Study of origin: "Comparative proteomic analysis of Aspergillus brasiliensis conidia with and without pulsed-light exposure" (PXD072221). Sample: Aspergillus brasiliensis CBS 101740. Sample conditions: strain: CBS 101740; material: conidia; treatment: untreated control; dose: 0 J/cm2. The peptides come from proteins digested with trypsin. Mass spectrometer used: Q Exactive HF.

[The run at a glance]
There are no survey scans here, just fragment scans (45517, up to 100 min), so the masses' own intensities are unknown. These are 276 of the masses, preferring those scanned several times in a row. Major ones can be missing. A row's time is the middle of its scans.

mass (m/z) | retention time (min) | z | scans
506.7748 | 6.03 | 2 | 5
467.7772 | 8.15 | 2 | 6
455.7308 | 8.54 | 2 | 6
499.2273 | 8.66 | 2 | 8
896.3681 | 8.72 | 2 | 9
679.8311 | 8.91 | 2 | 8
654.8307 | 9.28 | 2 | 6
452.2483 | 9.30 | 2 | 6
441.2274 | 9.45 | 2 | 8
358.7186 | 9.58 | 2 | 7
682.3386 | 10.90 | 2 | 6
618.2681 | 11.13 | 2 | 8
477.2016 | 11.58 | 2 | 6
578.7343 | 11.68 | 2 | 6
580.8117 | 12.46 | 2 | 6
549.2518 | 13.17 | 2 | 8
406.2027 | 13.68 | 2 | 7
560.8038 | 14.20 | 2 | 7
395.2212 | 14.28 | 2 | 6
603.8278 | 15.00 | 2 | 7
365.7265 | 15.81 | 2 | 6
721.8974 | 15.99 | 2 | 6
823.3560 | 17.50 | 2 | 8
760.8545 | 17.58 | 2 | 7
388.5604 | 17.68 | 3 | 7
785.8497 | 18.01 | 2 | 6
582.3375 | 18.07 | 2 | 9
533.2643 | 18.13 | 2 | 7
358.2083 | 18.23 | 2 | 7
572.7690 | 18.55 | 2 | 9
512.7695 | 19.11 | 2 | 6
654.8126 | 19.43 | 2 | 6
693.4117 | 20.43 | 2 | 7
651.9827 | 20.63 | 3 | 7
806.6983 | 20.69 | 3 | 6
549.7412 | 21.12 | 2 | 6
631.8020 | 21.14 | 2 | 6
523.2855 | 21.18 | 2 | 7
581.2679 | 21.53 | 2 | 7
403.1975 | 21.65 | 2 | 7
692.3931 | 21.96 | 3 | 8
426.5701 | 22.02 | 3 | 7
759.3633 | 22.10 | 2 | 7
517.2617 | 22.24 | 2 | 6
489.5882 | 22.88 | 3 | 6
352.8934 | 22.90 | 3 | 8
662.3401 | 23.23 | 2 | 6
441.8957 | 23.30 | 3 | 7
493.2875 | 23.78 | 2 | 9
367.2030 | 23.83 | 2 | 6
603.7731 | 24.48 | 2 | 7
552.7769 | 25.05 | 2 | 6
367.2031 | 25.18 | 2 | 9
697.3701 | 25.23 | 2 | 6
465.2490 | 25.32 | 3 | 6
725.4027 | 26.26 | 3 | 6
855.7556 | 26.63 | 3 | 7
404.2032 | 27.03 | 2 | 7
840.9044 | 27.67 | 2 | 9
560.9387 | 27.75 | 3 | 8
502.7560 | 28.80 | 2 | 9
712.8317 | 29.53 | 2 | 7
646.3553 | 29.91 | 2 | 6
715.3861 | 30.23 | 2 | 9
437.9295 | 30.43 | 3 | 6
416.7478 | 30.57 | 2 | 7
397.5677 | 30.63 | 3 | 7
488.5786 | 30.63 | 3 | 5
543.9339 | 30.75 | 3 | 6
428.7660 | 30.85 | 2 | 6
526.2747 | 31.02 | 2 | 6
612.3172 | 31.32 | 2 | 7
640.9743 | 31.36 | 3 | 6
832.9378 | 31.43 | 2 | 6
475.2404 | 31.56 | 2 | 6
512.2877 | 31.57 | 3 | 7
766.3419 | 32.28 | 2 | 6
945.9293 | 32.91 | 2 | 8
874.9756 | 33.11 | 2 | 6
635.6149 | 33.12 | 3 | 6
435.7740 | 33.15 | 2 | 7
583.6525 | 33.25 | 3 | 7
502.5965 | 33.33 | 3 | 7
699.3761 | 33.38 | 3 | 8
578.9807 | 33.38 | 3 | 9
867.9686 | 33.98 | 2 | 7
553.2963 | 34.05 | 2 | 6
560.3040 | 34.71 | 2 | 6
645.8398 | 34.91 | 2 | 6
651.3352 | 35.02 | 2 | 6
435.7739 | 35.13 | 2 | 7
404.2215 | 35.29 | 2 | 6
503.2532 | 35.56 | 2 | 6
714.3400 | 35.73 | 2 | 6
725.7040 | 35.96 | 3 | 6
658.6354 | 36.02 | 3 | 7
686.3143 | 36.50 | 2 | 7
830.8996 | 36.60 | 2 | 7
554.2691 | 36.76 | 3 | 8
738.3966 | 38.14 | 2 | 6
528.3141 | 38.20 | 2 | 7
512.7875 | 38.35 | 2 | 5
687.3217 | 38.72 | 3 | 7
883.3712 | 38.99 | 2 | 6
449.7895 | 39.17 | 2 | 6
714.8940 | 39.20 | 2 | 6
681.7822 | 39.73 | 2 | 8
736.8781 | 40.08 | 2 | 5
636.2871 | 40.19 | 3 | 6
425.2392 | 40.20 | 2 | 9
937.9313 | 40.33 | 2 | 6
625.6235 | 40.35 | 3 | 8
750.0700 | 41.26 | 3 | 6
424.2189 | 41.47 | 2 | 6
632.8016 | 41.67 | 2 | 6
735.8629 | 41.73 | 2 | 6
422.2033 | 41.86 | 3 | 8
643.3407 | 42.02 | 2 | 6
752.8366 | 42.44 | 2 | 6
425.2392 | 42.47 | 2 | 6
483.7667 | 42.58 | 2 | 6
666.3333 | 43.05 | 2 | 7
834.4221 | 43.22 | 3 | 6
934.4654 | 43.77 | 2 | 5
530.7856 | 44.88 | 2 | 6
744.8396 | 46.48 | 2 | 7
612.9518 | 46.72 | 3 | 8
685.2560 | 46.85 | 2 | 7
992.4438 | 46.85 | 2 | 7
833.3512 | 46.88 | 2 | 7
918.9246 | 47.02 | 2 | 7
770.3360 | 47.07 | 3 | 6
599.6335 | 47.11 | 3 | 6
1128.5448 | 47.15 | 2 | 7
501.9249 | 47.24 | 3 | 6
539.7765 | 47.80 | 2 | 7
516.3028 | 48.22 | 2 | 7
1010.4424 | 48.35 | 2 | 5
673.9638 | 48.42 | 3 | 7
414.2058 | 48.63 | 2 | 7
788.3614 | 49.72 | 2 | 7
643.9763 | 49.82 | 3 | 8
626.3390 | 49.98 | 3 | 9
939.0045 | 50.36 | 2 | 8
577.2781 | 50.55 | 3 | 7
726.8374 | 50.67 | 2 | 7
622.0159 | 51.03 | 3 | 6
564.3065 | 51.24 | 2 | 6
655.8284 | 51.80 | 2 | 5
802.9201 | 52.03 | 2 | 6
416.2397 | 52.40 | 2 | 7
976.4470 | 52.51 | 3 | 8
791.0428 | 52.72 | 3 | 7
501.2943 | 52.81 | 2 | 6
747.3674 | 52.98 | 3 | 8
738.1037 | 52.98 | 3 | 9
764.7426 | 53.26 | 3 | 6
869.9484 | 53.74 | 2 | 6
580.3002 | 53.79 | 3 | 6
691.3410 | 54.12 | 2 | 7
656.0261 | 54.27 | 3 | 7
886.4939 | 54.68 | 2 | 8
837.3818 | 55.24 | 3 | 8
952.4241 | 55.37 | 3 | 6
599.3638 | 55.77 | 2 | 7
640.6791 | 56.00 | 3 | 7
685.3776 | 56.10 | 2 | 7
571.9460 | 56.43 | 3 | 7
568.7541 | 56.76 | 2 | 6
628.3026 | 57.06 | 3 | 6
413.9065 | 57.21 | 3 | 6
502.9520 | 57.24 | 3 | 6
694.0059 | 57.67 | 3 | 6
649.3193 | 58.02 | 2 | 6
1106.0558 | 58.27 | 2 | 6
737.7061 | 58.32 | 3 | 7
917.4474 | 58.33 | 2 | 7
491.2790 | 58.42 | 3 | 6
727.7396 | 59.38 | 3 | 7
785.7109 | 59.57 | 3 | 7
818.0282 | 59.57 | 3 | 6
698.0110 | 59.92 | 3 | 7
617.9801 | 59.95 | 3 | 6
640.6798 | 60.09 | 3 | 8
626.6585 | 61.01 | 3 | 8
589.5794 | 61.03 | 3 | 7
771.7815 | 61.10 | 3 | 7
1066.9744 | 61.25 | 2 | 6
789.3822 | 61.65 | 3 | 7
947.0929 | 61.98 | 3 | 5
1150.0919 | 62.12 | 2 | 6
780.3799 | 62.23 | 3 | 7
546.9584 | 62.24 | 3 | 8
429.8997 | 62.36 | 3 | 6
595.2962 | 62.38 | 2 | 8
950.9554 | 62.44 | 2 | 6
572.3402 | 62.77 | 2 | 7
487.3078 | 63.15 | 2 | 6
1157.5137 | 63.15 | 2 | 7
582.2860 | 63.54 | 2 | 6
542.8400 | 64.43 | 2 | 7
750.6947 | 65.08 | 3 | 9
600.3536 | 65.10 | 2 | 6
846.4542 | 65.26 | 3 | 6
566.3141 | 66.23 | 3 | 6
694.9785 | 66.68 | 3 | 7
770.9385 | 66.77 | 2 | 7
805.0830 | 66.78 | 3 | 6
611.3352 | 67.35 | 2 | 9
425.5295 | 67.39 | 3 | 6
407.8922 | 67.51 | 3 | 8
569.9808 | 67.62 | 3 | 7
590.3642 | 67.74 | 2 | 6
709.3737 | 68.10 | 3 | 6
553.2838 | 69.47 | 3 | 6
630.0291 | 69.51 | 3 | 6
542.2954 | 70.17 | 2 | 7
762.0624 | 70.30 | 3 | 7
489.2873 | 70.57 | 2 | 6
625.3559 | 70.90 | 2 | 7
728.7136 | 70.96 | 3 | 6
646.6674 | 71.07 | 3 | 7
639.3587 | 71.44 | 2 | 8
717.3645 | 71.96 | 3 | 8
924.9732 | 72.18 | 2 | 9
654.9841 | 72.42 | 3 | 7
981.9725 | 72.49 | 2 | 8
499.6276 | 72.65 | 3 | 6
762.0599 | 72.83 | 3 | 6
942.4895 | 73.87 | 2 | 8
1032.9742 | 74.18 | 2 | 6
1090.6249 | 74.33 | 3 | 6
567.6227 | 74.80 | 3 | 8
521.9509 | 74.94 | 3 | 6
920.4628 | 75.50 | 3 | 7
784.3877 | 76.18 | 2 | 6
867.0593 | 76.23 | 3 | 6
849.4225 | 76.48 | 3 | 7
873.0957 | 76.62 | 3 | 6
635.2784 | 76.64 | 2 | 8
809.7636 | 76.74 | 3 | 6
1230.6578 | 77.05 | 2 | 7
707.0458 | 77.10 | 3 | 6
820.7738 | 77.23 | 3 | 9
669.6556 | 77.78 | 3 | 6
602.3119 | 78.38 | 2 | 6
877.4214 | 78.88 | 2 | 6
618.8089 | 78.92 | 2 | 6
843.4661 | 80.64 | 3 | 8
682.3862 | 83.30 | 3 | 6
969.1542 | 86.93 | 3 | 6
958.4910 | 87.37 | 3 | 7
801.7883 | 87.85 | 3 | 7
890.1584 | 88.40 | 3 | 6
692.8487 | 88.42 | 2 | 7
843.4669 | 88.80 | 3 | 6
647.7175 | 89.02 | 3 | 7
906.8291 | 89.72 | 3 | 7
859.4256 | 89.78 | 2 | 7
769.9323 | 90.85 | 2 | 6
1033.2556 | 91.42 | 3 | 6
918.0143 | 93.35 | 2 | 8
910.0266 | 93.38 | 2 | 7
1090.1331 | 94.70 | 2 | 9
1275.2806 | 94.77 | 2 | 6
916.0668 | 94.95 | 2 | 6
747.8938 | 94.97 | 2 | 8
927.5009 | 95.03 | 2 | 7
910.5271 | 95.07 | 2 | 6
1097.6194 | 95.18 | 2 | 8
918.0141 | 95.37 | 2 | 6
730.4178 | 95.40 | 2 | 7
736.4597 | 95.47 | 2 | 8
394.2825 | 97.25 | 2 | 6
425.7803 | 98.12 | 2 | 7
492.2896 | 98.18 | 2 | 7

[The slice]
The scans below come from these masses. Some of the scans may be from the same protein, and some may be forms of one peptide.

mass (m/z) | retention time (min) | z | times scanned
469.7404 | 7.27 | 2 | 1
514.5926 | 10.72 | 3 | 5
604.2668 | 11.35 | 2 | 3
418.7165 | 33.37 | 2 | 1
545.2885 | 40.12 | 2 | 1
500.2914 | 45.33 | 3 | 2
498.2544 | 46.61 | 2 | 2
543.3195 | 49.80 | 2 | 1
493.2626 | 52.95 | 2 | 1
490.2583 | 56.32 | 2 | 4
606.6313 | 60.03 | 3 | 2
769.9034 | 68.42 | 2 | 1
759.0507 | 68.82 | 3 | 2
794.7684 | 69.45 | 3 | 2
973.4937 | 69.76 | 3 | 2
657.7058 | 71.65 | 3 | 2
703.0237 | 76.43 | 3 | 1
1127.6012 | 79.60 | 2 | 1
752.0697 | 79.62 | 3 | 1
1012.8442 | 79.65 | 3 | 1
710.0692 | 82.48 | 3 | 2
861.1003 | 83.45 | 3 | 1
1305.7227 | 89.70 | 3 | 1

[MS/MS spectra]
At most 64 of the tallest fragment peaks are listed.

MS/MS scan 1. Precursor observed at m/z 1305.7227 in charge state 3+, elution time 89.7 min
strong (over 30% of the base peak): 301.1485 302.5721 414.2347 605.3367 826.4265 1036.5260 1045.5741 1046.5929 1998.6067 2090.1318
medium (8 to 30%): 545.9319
Proposed peptide: SNVLIQPTTDALVQLTEPPFLVITLNEVEIAHLER via the M+2 peak (prob. 0.60)
Source protein: FACT complex subunit (ASPBRDRAFT_195684, A0A1L9UN96), if the peptide is right
Fragment ions:
  301.1485 b3
  414.2347 b4
  1045.5741 y18^2+
  2090.1318 y18

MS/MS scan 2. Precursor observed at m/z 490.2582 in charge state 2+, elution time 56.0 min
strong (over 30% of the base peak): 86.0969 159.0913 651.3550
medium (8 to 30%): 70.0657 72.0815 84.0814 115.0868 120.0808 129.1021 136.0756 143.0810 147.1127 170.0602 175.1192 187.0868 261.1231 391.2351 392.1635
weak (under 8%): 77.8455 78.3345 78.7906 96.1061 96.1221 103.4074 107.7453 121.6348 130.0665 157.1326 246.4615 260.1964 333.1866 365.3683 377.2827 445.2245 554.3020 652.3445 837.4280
Proposed peptide: AAWPYMLK (prob. 0.99)
Source protein: Peroxisomal hydratase-dehydrogenase-epimerase (ASPBRDRAFT_36029, A0A1L9UYQ0)
Fragment ions:
  70.0657 immonium P
  84.0814 immonium K-NH3
  86.0969 immonium L/I
  115.0868 a2
  129.1021 y1-H2O
  136.0756 immonium Y
  143.0810 b2
  147.1127 y1
  159.0913 immonium W
  260.1964 y2
  261.1231 internal-PY
  391.2351 y3
  392.1635 internal-PYM
  554.3020 y4
  651.3550 y5
  837.4280 y6

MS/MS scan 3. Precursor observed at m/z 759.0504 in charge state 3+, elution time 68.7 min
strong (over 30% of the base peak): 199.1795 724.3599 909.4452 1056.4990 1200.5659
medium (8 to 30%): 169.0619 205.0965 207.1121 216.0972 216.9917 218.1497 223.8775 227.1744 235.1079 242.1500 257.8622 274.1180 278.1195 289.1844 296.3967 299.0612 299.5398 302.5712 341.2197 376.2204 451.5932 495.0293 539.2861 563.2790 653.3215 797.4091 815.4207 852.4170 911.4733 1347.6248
Proposed peptide: IINTASSAGLFGSFGQANYSAAK (prob. 0.99)
Source protein: Peroxisomal hydratase-dehydrogenase-epimerase (ASPBRDRAFT_36029, A0A1L9UYQ0)
Fragment ions:
  199.1795 a2
  205.0965 internal-FG
  207.1121 internal-SF-CO
  216.0972 internal-NT
  218.1497 y2
  227.1744 b2
  235.1079 internal-SF
  242.1500 internal-AGL
  289.1844 y3
  341.2197 b3
  376.2204 y4
  539.2861 y5
  563.2790 y11-H2O^2+
  653.3215 y6
  724.3599 y7
  797.4091 b9-H2O
  815.4207 b9
  852.4170 y8
  909.4452 y9
  911.4733 b10-NH3
  1056.4990 y10
  1200.5659 y12
  1347.6248 y13

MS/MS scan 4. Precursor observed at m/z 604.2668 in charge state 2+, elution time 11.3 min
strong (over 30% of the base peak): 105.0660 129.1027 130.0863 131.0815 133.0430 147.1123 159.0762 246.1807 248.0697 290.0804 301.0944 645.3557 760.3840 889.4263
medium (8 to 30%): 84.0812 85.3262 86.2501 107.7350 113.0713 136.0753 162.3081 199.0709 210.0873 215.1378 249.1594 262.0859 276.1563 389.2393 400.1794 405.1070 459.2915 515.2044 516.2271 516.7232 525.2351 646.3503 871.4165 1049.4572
Proposed peptide: ASC(cam)EDGENVVK (prob. 0.99)
Source protein: Peroxisomal hydratase-dehydrogenase-epimerase (ASPBRDRAFT_36029, A0A1L9UYQ0)
Fragment ions:
  84.0812 immonium K-NH3
  129.1027 y1-H2O
  130.0863 y1-NH3
  131.0815 a2
  133.0430 immonium C(cam)
  147.1123 y1
  159.0762 b2
  246.1807 y2
  248.0697 internal-SC(cam)
  262.0859 internal-C(cam)E-CO
  290.0804 internal-C(cam)E
  301.0944 b3-H2O
  400.1794 internal-GENV
  405.1070 internal-C(cam)ED
  459.2915 y4
  516.2271 y9-H2O^2+
  516.7232 y9-NH3^2+
  525.2351 y9^2+
  645.3557 y6
  760.3840 y7
  871.4165 y8-H2O
  889.4263 y8
  1049.4572 y9

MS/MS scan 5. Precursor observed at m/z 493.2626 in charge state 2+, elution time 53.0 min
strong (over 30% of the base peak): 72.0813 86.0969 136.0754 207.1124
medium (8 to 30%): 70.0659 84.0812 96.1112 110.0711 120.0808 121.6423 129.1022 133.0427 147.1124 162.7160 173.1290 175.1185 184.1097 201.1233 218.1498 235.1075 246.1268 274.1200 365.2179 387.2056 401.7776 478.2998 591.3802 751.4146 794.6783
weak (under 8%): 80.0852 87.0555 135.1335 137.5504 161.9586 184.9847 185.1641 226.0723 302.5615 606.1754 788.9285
Proposed peptide: AYC(cam)LLFAK (prob. 0.99)
Source protein: Peroxisomal hydratase-dehydrogenase-epimerase (ASPBRDRAFT_36029, A0A1L9UYQ0)
Fragment ions:
  84.0812 immonium K-NH3
  86.0969 immonium L/I
  120.0808 immonium F
  129.1022 y1-H2O
  133.0427 immonium C(cam)
  136.0754 immonium Y
  147.1124 y1
  201.1233 y2-NH3
  207.1124 a2
  218.1498 y2
  235.1075 b2
  246.1268 internal-C(cam)L-CO
  274.1200 internal-C(cam)L
  365.2179 y3
  387.2056 internal-C(cam)LL
  478.2998 y4
  591.3802 y5
  751.4146 y6

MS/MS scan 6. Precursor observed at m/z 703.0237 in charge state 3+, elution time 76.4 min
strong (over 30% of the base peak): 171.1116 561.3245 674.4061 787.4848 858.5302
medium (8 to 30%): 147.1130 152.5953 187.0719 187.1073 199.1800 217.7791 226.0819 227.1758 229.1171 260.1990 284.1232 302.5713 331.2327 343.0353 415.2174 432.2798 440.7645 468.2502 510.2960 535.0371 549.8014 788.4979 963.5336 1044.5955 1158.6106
Proposed peptide: AVANYDSVENGEAIIETAIK (prob. 0.99)
Source protein: Peroxisomal hydratase-dehydrogenase-epimerase (ASPBRDRAFT_36029, A0A1L9UYQ0)
Fragment ions:
  147.1130 y1
  171.1116 b2
  187.0719 internal-GE
  187.1073 internal-SV
  199.1800 internal-II-CO
  227.1758 internal-II
  229.1171 internal-VE
  260.1990 y2
  331.2327 y3
  415.2174 internal-IETA
  432.2798 y4
  561.3245 y5
  674.4061 y6
  787.4848 y7
  858.5302 y8
  1044.5955 y10

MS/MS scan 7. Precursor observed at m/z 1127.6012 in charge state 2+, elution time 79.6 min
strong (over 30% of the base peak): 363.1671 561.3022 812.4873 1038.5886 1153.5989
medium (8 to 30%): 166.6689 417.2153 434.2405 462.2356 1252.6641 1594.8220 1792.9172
Proposed peptide: YGAAVVVNDLVDPEPVVQEIK (prob. 0.90)
Source protein: Peroxisomal hydratase-dehydrogenase-epimerase (ASPBRDRAFT_36029, A0A1L9UYQ0)
Fragment ions:
  363.1671 b4
  434.2405 a5
  462.2356 b5
  561.3022 b6
  812.4873 y7
  1038.5886 y9
  1153.5989 y10
  1252.6641 y11
  1594.8220 y14

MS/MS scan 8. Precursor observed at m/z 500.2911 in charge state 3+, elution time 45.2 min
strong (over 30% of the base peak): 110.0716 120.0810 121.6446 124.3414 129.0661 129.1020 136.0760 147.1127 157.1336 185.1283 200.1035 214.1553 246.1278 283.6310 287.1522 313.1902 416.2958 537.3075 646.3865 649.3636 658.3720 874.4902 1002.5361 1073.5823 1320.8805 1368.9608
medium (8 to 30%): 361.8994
Proposed peptide: LAQIAQDITELRK (prob. 0.99)
Source protein: FACT complex subunit (ASPBRDRAFT_195684, A0A1L9UN96)
Fragment ions:
  129.1020 y1-H2O
  147.1127 y1
  157.1336 a2
  185.1283 b2
  200.1035 internal-AQ
  313.1902 b3
  416.2958 y3
  537.3075 y9^2+
  646.3865 y5
  649.3636 y11-NH3^2+
  874.4902 y7
  1073.5823 y9

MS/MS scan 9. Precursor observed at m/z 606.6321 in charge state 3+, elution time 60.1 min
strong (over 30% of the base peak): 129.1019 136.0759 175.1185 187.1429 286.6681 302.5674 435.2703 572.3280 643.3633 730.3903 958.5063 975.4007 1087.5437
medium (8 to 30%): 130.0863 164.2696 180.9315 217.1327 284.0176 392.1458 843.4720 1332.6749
Proposed peptide: KDDQPFEDLSAHFLR (prob. 0.99)
Source protein: FACT complex subunit (ASPBRDRAFT_195684, A0A1L9UN96)
Fragment ions:
  175.1185 y1
  286.6681 y4^2+
  392.1458 internal-FED
  435.2703 y3
  572.3280 y4
  643.3633 y5
  730.3903 y6
  843.4720 y7
  958.5063 y8
  975.4007 b8
  1087.5437 y9

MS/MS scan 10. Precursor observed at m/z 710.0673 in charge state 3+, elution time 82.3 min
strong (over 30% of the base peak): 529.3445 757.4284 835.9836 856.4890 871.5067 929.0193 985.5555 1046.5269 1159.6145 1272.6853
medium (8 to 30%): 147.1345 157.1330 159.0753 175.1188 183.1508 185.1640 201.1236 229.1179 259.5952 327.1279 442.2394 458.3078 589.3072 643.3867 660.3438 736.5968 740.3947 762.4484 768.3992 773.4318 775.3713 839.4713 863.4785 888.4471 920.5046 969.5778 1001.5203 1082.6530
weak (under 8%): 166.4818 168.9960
Proposed peptide: SAIDAFGRIDILVNNAGILR (prob. 0.99)
Source protein: Peroxisomal hydratase-dehydrogenase-epimerase (ASPBRDRAFT_36029, A0A1L9UYQ0)
Fragment ions:
  159.0753 b2
  175.1188 y1
  201.1236 internal-ID-CO
  229.1179 internal-ID
  442.2394 internal-GRID
  458.3078 y4
  529.3445 y5
  643.3867 y6
  740.3947 y7-NH3
  757.4284 y7
  762.4484 y14^2+
  835.9836 y15^2+
  839.4713 y8-NH3
  856.4890 y8
  871.5067 y16^2+
  920.5046 y17-NH3^2+
  929.0193 y17^2+
  969.5778 y9
  985.5555 y18^2+
  1046.5269 b10
  1082.6530 y10
  1159.6145 b11
  1272.6853 b12

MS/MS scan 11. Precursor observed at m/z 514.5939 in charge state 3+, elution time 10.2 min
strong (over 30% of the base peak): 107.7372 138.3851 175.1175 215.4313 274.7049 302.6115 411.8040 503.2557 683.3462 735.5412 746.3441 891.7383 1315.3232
Proposed peptide: AERPTQINEGAEAR (prob. 0.90)
Source protein: FACT complex subunit (ASPBRDRAFT_195684, A0A1L9UN96)
Fragment ions:
  175.1175 y1
  503.2557 y5
  683.3462 b6
  746.3441 y7

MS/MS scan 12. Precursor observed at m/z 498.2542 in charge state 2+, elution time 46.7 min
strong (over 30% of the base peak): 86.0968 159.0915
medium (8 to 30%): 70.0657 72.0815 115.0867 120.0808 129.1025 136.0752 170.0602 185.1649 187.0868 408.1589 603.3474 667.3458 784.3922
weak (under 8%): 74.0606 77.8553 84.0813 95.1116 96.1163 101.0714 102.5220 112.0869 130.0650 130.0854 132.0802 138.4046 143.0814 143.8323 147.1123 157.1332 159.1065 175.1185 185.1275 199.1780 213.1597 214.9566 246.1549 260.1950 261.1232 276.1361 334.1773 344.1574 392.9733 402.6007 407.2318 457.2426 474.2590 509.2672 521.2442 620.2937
Compared with scan 2, the neutral mass is about 15.99 Da heavier. The peaks in common include that scan's b2, y1 and y2. Moved by the same mass: that scan's y3 to 407.2318, y5 to 667.3458.
Proposed peptide: AAWPYM(ox)LK (prob. 0.99)
Source protein: Peroxisomal hydratase-dehydrogenase-epimerase (ASPBRDRAFT_36029, A0A1L9UYQ0)
Fragment ions:
  70.0657 immonium P
  84.0813 immonium K-NH3
  86.0968 immonium L/I
  115.0867 a2
  129.1025 y1-H2O
  130.0854 y1-NH3
  136.0752 immonium Y
  143.0814 b2
  147.1123 y1
  159.0915 immonium W
  260.1950 y2
  261.1232 internal-PY
  334.1773 y5^2+
  407.2318 y3
  408.1589 internal-PYM(ox)
  521.2442 internal-PYM(ox)L
  603.3474 y5-CH4SO
  667.3458 y5

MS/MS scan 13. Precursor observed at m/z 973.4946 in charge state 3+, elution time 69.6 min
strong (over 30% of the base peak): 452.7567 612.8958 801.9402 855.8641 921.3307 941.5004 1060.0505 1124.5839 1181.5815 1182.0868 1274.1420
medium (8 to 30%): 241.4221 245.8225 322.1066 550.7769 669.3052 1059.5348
Proposed peptide: IADAGKDESVDVDIPFREIGFTGVPNR via the M+1 peak (prob. 0.60)
Source protein: FACT complex subunit (ASPBRDRAFT_195684, A0A1L9UN96), if the peptide is right
Fragment ions:
  801.9402 y14^2+
  1059.5348 y19^2+
  1181.5815 y21^2+
  1182.0868 y21^2+ isotope
  1274.1420 y23^2+

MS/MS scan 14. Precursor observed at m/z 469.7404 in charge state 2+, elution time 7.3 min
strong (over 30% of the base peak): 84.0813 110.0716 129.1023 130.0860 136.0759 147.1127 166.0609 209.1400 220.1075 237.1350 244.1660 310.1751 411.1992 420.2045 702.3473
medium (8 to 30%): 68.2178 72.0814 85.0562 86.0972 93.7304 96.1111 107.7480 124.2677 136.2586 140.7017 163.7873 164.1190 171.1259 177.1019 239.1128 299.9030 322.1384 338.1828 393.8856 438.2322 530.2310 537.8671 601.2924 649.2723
Proposed peptide: VHTYGAYK (prob. 0.99)
Source protein: Peroxisomal hydratase-dehydrogenase-epimerase (ASPBRDRAFT_36029, A0A1L9UYQ0)
Fragment ions:
  72.0814 immonium V
  84.0813 immonium K-NH3
  110.0716 immonium H
  129.1023 y1-H2O
  130.0860 y1-NH3
  136.0759 immonium Y
  147.1127 y1
  209.1400 a2
  237.1350 b2
  239.1128 internal-HT
  310.1751 y2
  322.1384 internal-TYG
  338.1828 b3
  411.1992 y7-H2O^2+
  420.2045 y7^2+
  438.2322 y4
  601.2924 y5
  702.3473 y6

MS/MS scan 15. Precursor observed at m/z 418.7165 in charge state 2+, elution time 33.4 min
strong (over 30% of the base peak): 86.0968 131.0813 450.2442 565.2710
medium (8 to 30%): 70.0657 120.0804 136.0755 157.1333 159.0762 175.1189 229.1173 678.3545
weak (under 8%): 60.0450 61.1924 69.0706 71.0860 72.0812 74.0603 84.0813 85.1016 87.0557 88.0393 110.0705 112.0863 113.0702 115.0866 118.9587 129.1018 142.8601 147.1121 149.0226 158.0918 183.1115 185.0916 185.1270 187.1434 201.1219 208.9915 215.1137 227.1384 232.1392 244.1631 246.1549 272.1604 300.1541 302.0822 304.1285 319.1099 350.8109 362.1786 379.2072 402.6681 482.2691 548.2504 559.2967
Proposed peptide: SAIDAFGR (prob. 0.99)
Source protein: Peroxisomal hydratase-dehydrogenase-epimerase (ASPBRDRAFT_36029, A0A1L9UYQ0)
Fragment ions:
  60.0450 a1
  86.0968 immonium L/I
  88.0393 immonium D
  112.0863 immonium R-NH3
  120.0804 immonium F
  131.0813 a2
  157.1333 internal-AI-CO
  158.0918 y1-NH3
  159.0762 b2
  175.1189 y1
  185.1270 internal-AI
  201.1219 internal-ID-CO
  215.1137 y2-NH3
  229.1173 internal-ID
  232.1392 y2
  244.1631 a3
  272.1604 b3
  300.1541 internal-AID
  362.1786 y3-NH3
  379.2072 y3
  450.2442 y4
  548.2504 y5-NH3
  565.2710 y5
  678.3545 y6

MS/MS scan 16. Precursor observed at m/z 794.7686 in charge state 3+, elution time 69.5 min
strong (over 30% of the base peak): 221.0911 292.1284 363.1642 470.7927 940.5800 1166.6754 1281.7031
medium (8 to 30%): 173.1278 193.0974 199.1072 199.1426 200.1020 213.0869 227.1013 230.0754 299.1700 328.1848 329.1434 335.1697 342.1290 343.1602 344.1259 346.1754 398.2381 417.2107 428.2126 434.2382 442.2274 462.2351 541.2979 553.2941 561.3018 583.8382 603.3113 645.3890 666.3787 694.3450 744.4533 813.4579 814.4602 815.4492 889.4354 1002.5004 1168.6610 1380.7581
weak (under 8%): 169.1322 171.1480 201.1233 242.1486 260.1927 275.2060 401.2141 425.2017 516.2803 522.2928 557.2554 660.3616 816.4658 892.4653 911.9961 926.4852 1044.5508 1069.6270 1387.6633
Against scan 7, this peptide measures about 128.10 Da heavier. The peaks in common include scan 7's b4, b5 and b6. Shifted by that mass: scan 7's y7 to 940.5800 (y8 here), y9 to 1166.6754 (y10 here), y10 to 1281.7031 (y11 here), y11 to 1380.7581 (y12 here).
Proposed peptide: YGAAVVVNDLVDPEPVVQEIKK (prob. 0.99)
Source protein: Peroxisomal hydratase-dehydrogenase-epimerase (ASPBRDRAFT_36029, A0A1L9UYQ0)
Fragment ions:
  171.1480 internal-VV-CO
  193.0974 a2
  199.1072 internal-PE-CO
  199.1426 internal-VV
  200.1020 internal-GAA
  213.0869 internal-DP
  221.0911 b2
  227.1013 internal-PE
  230.0754 internal-ND
  242.1486 internal-AAV
  275.2060 y2
  292.1284 b3
  299.1700 internal-GAAV
  328.1848 internal-DLV
  329.1434 internal-VND
  335.1697 a4
  342.1290 internal-DPE
  343.1602 internal-NDL
  363.1642 b4
  428.2126 internal-VVND
  434.2382 a5
  442.2274 internal-VNDL
  462.2351 b5
  470.7927 y8^2+
  522.2928 internal-PEPVV
  553.2941 internal-PVVQE
  561.3018 b6
  583.8382 y10^2+
  645.3890 y5
  660.3616 b7
  666.3787 internal-PVVQEI
  744.4533 y6
  889.4354 b9
  940.5800 y8
  1069.6270 y9
  1166.6754 y10
  1281.7031 y11
  1380.7581 y12

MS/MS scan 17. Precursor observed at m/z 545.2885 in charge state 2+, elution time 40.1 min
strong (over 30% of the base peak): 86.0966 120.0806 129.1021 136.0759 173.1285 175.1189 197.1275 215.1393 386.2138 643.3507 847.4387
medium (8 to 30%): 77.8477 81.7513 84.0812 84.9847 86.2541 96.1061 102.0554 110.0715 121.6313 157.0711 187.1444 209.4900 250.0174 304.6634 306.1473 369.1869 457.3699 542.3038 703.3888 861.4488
Proposed peptide: EIGFTGVPNR (prob. 0.99)
Source protein: FACT complex subunit (ASPBRDRAFT_195684, A0A1L9UN96)
Fragment ions:
  86.0966 immonium L/I
  102.0554 a1
  120.0806 immonium F
  175.1189 y1
  197.1275 internal-VP
  215.1393 a2
  369.1869 y3-NH3
  386.2138 y3
  542.3038 y5
  643.3507 y6
  847.4387 y8

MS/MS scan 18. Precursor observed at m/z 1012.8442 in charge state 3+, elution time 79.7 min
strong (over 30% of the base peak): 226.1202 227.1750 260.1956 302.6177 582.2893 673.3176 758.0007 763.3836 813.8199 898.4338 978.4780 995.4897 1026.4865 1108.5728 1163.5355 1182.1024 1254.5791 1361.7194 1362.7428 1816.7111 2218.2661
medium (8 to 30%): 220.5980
Proposed peptide: LPAEFDPQQIDWAYGPVIQSGGKYDLK via the M+1 peak (prob. 0.60)
Source protein: FACT complex subunit (ASPBRDRAFT_195684, A0A1L9UN96), if the peptide is right
Fragment ions:
  226.1202 internal-PQ
  260.1956 y2
  582.2893 internal-PQQID
  673.3176 b6
  898.4338 b8
  978.4780 y9-NH3
  1026.4865 b9
  1182.1024 y21^2+

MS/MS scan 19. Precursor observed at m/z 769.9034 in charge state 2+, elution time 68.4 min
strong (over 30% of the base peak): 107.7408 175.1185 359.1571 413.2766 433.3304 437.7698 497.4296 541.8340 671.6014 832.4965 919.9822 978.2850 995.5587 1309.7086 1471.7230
Proposed peptide: TQEANYAFLLNVR (prob. 0.90)
Source protein: FACT complex subunit (ASPBRDRAFT_195684, A0A1L9UN96)
Fragment ions:
  175.1185 y1
  359.1571 b3
  832.4965 y7
  995.5587 y8
  1309.7086 y11

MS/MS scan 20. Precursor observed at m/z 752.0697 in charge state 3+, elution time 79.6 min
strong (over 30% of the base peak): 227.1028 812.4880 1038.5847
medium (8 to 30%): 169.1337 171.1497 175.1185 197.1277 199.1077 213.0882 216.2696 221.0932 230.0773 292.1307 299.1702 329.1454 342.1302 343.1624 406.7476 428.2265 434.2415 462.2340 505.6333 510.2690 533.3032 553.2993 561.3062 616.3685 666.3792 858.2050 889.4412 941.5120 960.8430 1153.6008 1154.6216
Same neutral mass as scan 7, in a different charge state and at about the same time. The peaks in common include that scan's b5, b6, y7, y9 and y10.
Proposed peptide: YGAAVVVNDLVDPEPVVQEIK (prob. 0.99)
Source protein: Peroxisomal hydratase-dehydrogenase-epimerase (ASPBRDRAFT_36029, A0A1L9UYQ0)
Fragment ions:
  169.1337 internal-PV-CO
  197.1277 internal-PV
  199.1077 internal-PE-CO
  213.0882 internal-DP
  221.0932 b2
  227.1028 internal-PE
  230.0773 internal-ND
  292.1307 b3
  299.1702 internal-GAAV
  329.1454 internal-VND
  342.1302 internal-DPE
  343.1624 internal-NDL
  406.7476 y7^2+
  434.2415 a5
  462.2340 b5
  553.2993 internal-PVVQE
  561.3062 b6
  616.3685 y5
  666.3792 internal-PVVQEI
  812.4880 y7
  889.4412 b9
  1038.5847 y9
  1153.6008 y10

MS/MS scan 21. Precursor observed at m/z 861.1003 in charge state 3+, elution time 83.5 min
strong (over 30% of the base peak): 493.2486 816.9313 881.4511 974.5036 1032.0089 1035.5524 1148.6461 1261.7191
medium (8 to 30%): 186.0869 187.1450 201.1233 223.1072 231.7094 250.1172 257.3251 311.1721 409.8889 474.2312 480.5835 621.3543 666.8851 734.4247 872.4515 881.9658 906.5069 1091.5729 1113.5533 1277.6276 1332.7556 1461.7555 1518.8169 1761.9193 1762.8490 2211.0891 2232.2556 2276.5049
Relative to scan 6, the neutral mass is about 474.23 Da heavier. Moved by the same mass: scan 6's y1 to 621.3543 (y5 here), y2 to 734.4247 (y6 here), y4 to 906.5069 (y8 here), y5 to 1035.5524 (y9 here), y6 to 1148.6461 (y10 here).
Proposed peptide: AVANYDSVENGEAIIETAIKNFGR (prob. 0.99)
Source protein: Peroxisomal hydratase-dehydrogenase-epimerase (ASPBRDRAFT_36029, A0A1L9UYQ0)
Fragment ions:
  186.0869 internal-AN
  311.1721 y5^2+
  493.2486 y4
  621.3543 y5
  666.8851 y12^2+
  734.4247 y6
  816.9313 y15^2+
  872.4515 y16-H2O^2+
  881.4511 y16^2+
  906.5069 y8
  974.5036 y18^2+
  1032.0089 y19^2+
  1035.5524 y9
  1113.5533 y20^2+
  1148.6461 y10
  1261.7191 y11
  1332.7556 y12
  1518.8169 y14
  1761.9193 y16

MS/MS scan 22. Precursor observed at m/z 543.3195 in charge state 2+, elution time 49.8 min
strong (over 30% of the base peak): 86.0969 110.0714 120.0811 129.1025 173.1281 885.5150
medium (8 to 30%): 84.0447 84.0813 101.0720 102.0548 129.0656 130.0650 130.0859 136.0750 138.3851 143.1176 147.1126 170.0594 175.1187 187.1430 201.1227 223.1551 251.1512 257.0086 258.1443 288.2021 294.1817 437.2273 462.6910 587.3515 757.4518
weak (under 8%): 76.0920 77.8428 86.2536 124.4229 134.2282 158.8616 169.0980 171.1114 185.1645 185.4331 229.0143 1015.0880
Proposed peptide: TVGAGIGIELR (prob. 0.99)
Source protein: FACT complex subunit (ASPBRDRAFT_195684, A0A1L9UN96)
Fragment ions:
  84.0447 immonium E-H2O
  86.0969 immonium L/I
  101.0720 internal-GA-CO
  102.0548 immonium E
  129.0656 internal-GA
  143.1176 internal-GI-CO
  171.1114 internal-GI
  173.1281 a2
  175.1187 y1
  201.1227 b2
  258.1443 b3
  288.2021 y2
  294.1817 y5^2+
  587.3515 y5
  757.4518 y7
  885.5150 y9

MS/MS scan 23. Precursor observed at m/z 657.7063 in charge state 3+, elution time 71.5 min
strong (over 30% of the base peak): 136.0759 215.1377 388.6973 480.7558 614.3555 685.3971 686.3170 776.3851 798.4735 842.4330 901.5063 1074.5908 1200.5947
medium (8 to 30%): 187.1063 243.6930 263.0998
Proposed peptide: EGAKYNIIANVIAPIAASR (prob. 0.90)
Source protein: Peroxisomal hydratase-dehydrogenase-epimerase (ASPBRDRAFT_36029, A0A1L9UYQ0)
Fragment ions:
  136.0759 immonium Y
  388.6973 b7^2+
  480.7558 b9^2+
  614.3555 y6
  685.3971 y7
  776.3851 b7
  798.4735 y8

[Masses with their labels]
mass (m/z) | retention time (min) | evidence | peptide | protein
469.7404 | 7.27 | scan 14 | VHTYGAYK | Peroxisomal hydratase-dehydrogenase-epimerase (A0A1L9UYQ0)
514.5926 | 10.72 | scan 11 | AERPTQINEGAEAR | FACT complex subunit (A0A1L9UN96)
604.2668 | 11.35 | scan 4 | ASC(cam)EDGENVVK | Peroxisomal hydratase-dehydrogenase-epimerase (A0A1L9UYQ0)
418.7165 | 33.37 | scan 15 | SAIDAFGR | Peroxisomal hydratase-dehydrogenase-epimerase (A0A1L9UYQ0)
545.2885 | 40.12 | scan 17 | EIGFTGVPNR | FACT complex subunit (A0A1L9UN96)
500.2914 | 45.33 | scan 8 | LAQIAQDITELRK | FACT complex subunit (A0A1L9UN96)
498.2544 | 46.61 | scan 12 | AAWPYM(ox)LK | Peroxisomal hydratase-dehydrogenase-epimerase (A0A1L9UYQ0)
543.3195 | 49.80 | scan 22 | TVGAGIGIELR | FACT complex subunit (A0A1L9UN96)
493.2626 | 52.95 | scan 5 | AYC(cam)LLFAK | Peroxisomal hydratase-dehydrogenase-epimerase (A0A1L9UYQ0)
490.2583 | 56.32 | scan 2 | AAWPYMLK | Peroxisomal hydratase-dehydrogenase-epimerase (A0A1L9UYQ0)
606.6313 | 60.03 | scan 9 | KDDQPFEDLSAHFLR | FACT complex subunit (A0A1L9UN96)
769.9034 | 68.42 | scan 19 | TQEANYAFLLNVR | FACT complex subunit (A0A1L9UN96)
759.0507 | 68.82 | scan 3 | IINTASSAGLFGSFGQANYSAAK | Peroxisomal hydratase-dehydrogenase-epimerase (A0A1L9UYQ0)
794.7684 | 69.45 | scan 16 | YGAAVVVNDLVDPEPVVQEIKK | Peroxisomal hydratase-dehydrogenase-epimerase (A0A1L9UYQ0)
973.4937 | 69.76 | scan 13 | IADAGKDESVDVDIPFREIGFTGVPNR via the M+1 peak (uncertain) | FACT complex subunit (A0A1L9UN96), if the peptide is right
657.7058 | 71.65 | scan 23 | EGAKYNIIANVIAPIAASR | Peroxisomal hydratase-dehydrogenase-epimerase (A0A1L9UYQ0)
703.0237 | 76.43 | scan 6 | AVANYDSVENGEAIIETAIK | Peroxisomal hydratase-dehydrogenase-epimerase (A0A1L9UYQ0)
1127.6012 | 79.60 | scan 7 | YGAAVVVNDLVDPEPVVQEIK | Peroxisomal hydratase-dehydrogenase-epimerase (A0A1L9UYQ0)
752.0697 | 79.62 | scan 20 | YGAAVVVNDLVDPEPVVQEIK | Peroxisomal hydratase-dehydrogenase-epimerase (A0A1L9UYQ0)
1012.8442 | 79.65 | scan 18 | LPAEFDPQQIDWAYGPVIQSGGKYDLK via the M+1 peak (uncertain) | FACT complex subunit (A0A1L9UN96), if the peptide is right
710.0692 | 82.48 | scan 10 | SAIDAFGRIDILVNNAGILR | Peroxisomal hydratase-dehydrogenase-epimerase (A0A1L9UYQ0)
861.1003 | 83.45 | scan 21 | AVANYDSVENGEAIIETAIKNFGR | Peroxisomal hydratase-dehydrogenase-epimerase (A0A1L9UYQ0)
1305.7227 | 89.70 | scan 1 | SNVLIQPTTDALVQLTEPPFLVITLNEVEIAHLER via the M+2 peak (uncertain) | FACT complex subunit (A0A1L9UN96), if the peptide is right

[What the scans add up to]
- Scans 2, 3, 4, 5, 6, 7, 10, 12, 14, 15, 16, 20, 21 and 23: 12 peptides of Peroxisomal hydratase-dehydrogenase-epimerase (ASPBRDRAFT_36029, A0A1L9UYQ0). These scans cover residues 68-91, 121-128, 145-167, 180-198, 328-357, 367-397 and 426-433 of its 901 residues.
- Scans 8, 9, 11, 17, 19 and 22: 6 peptides of FACT complex subunit (ASPBRDRAFT_195684, A0A1L9UN96). These scans cover residues 304-316, 354-364, 472-485, 594-608, 620-632 and 811-820 of its 1020 residues. Scans 1, 13 and 18 may belong here too.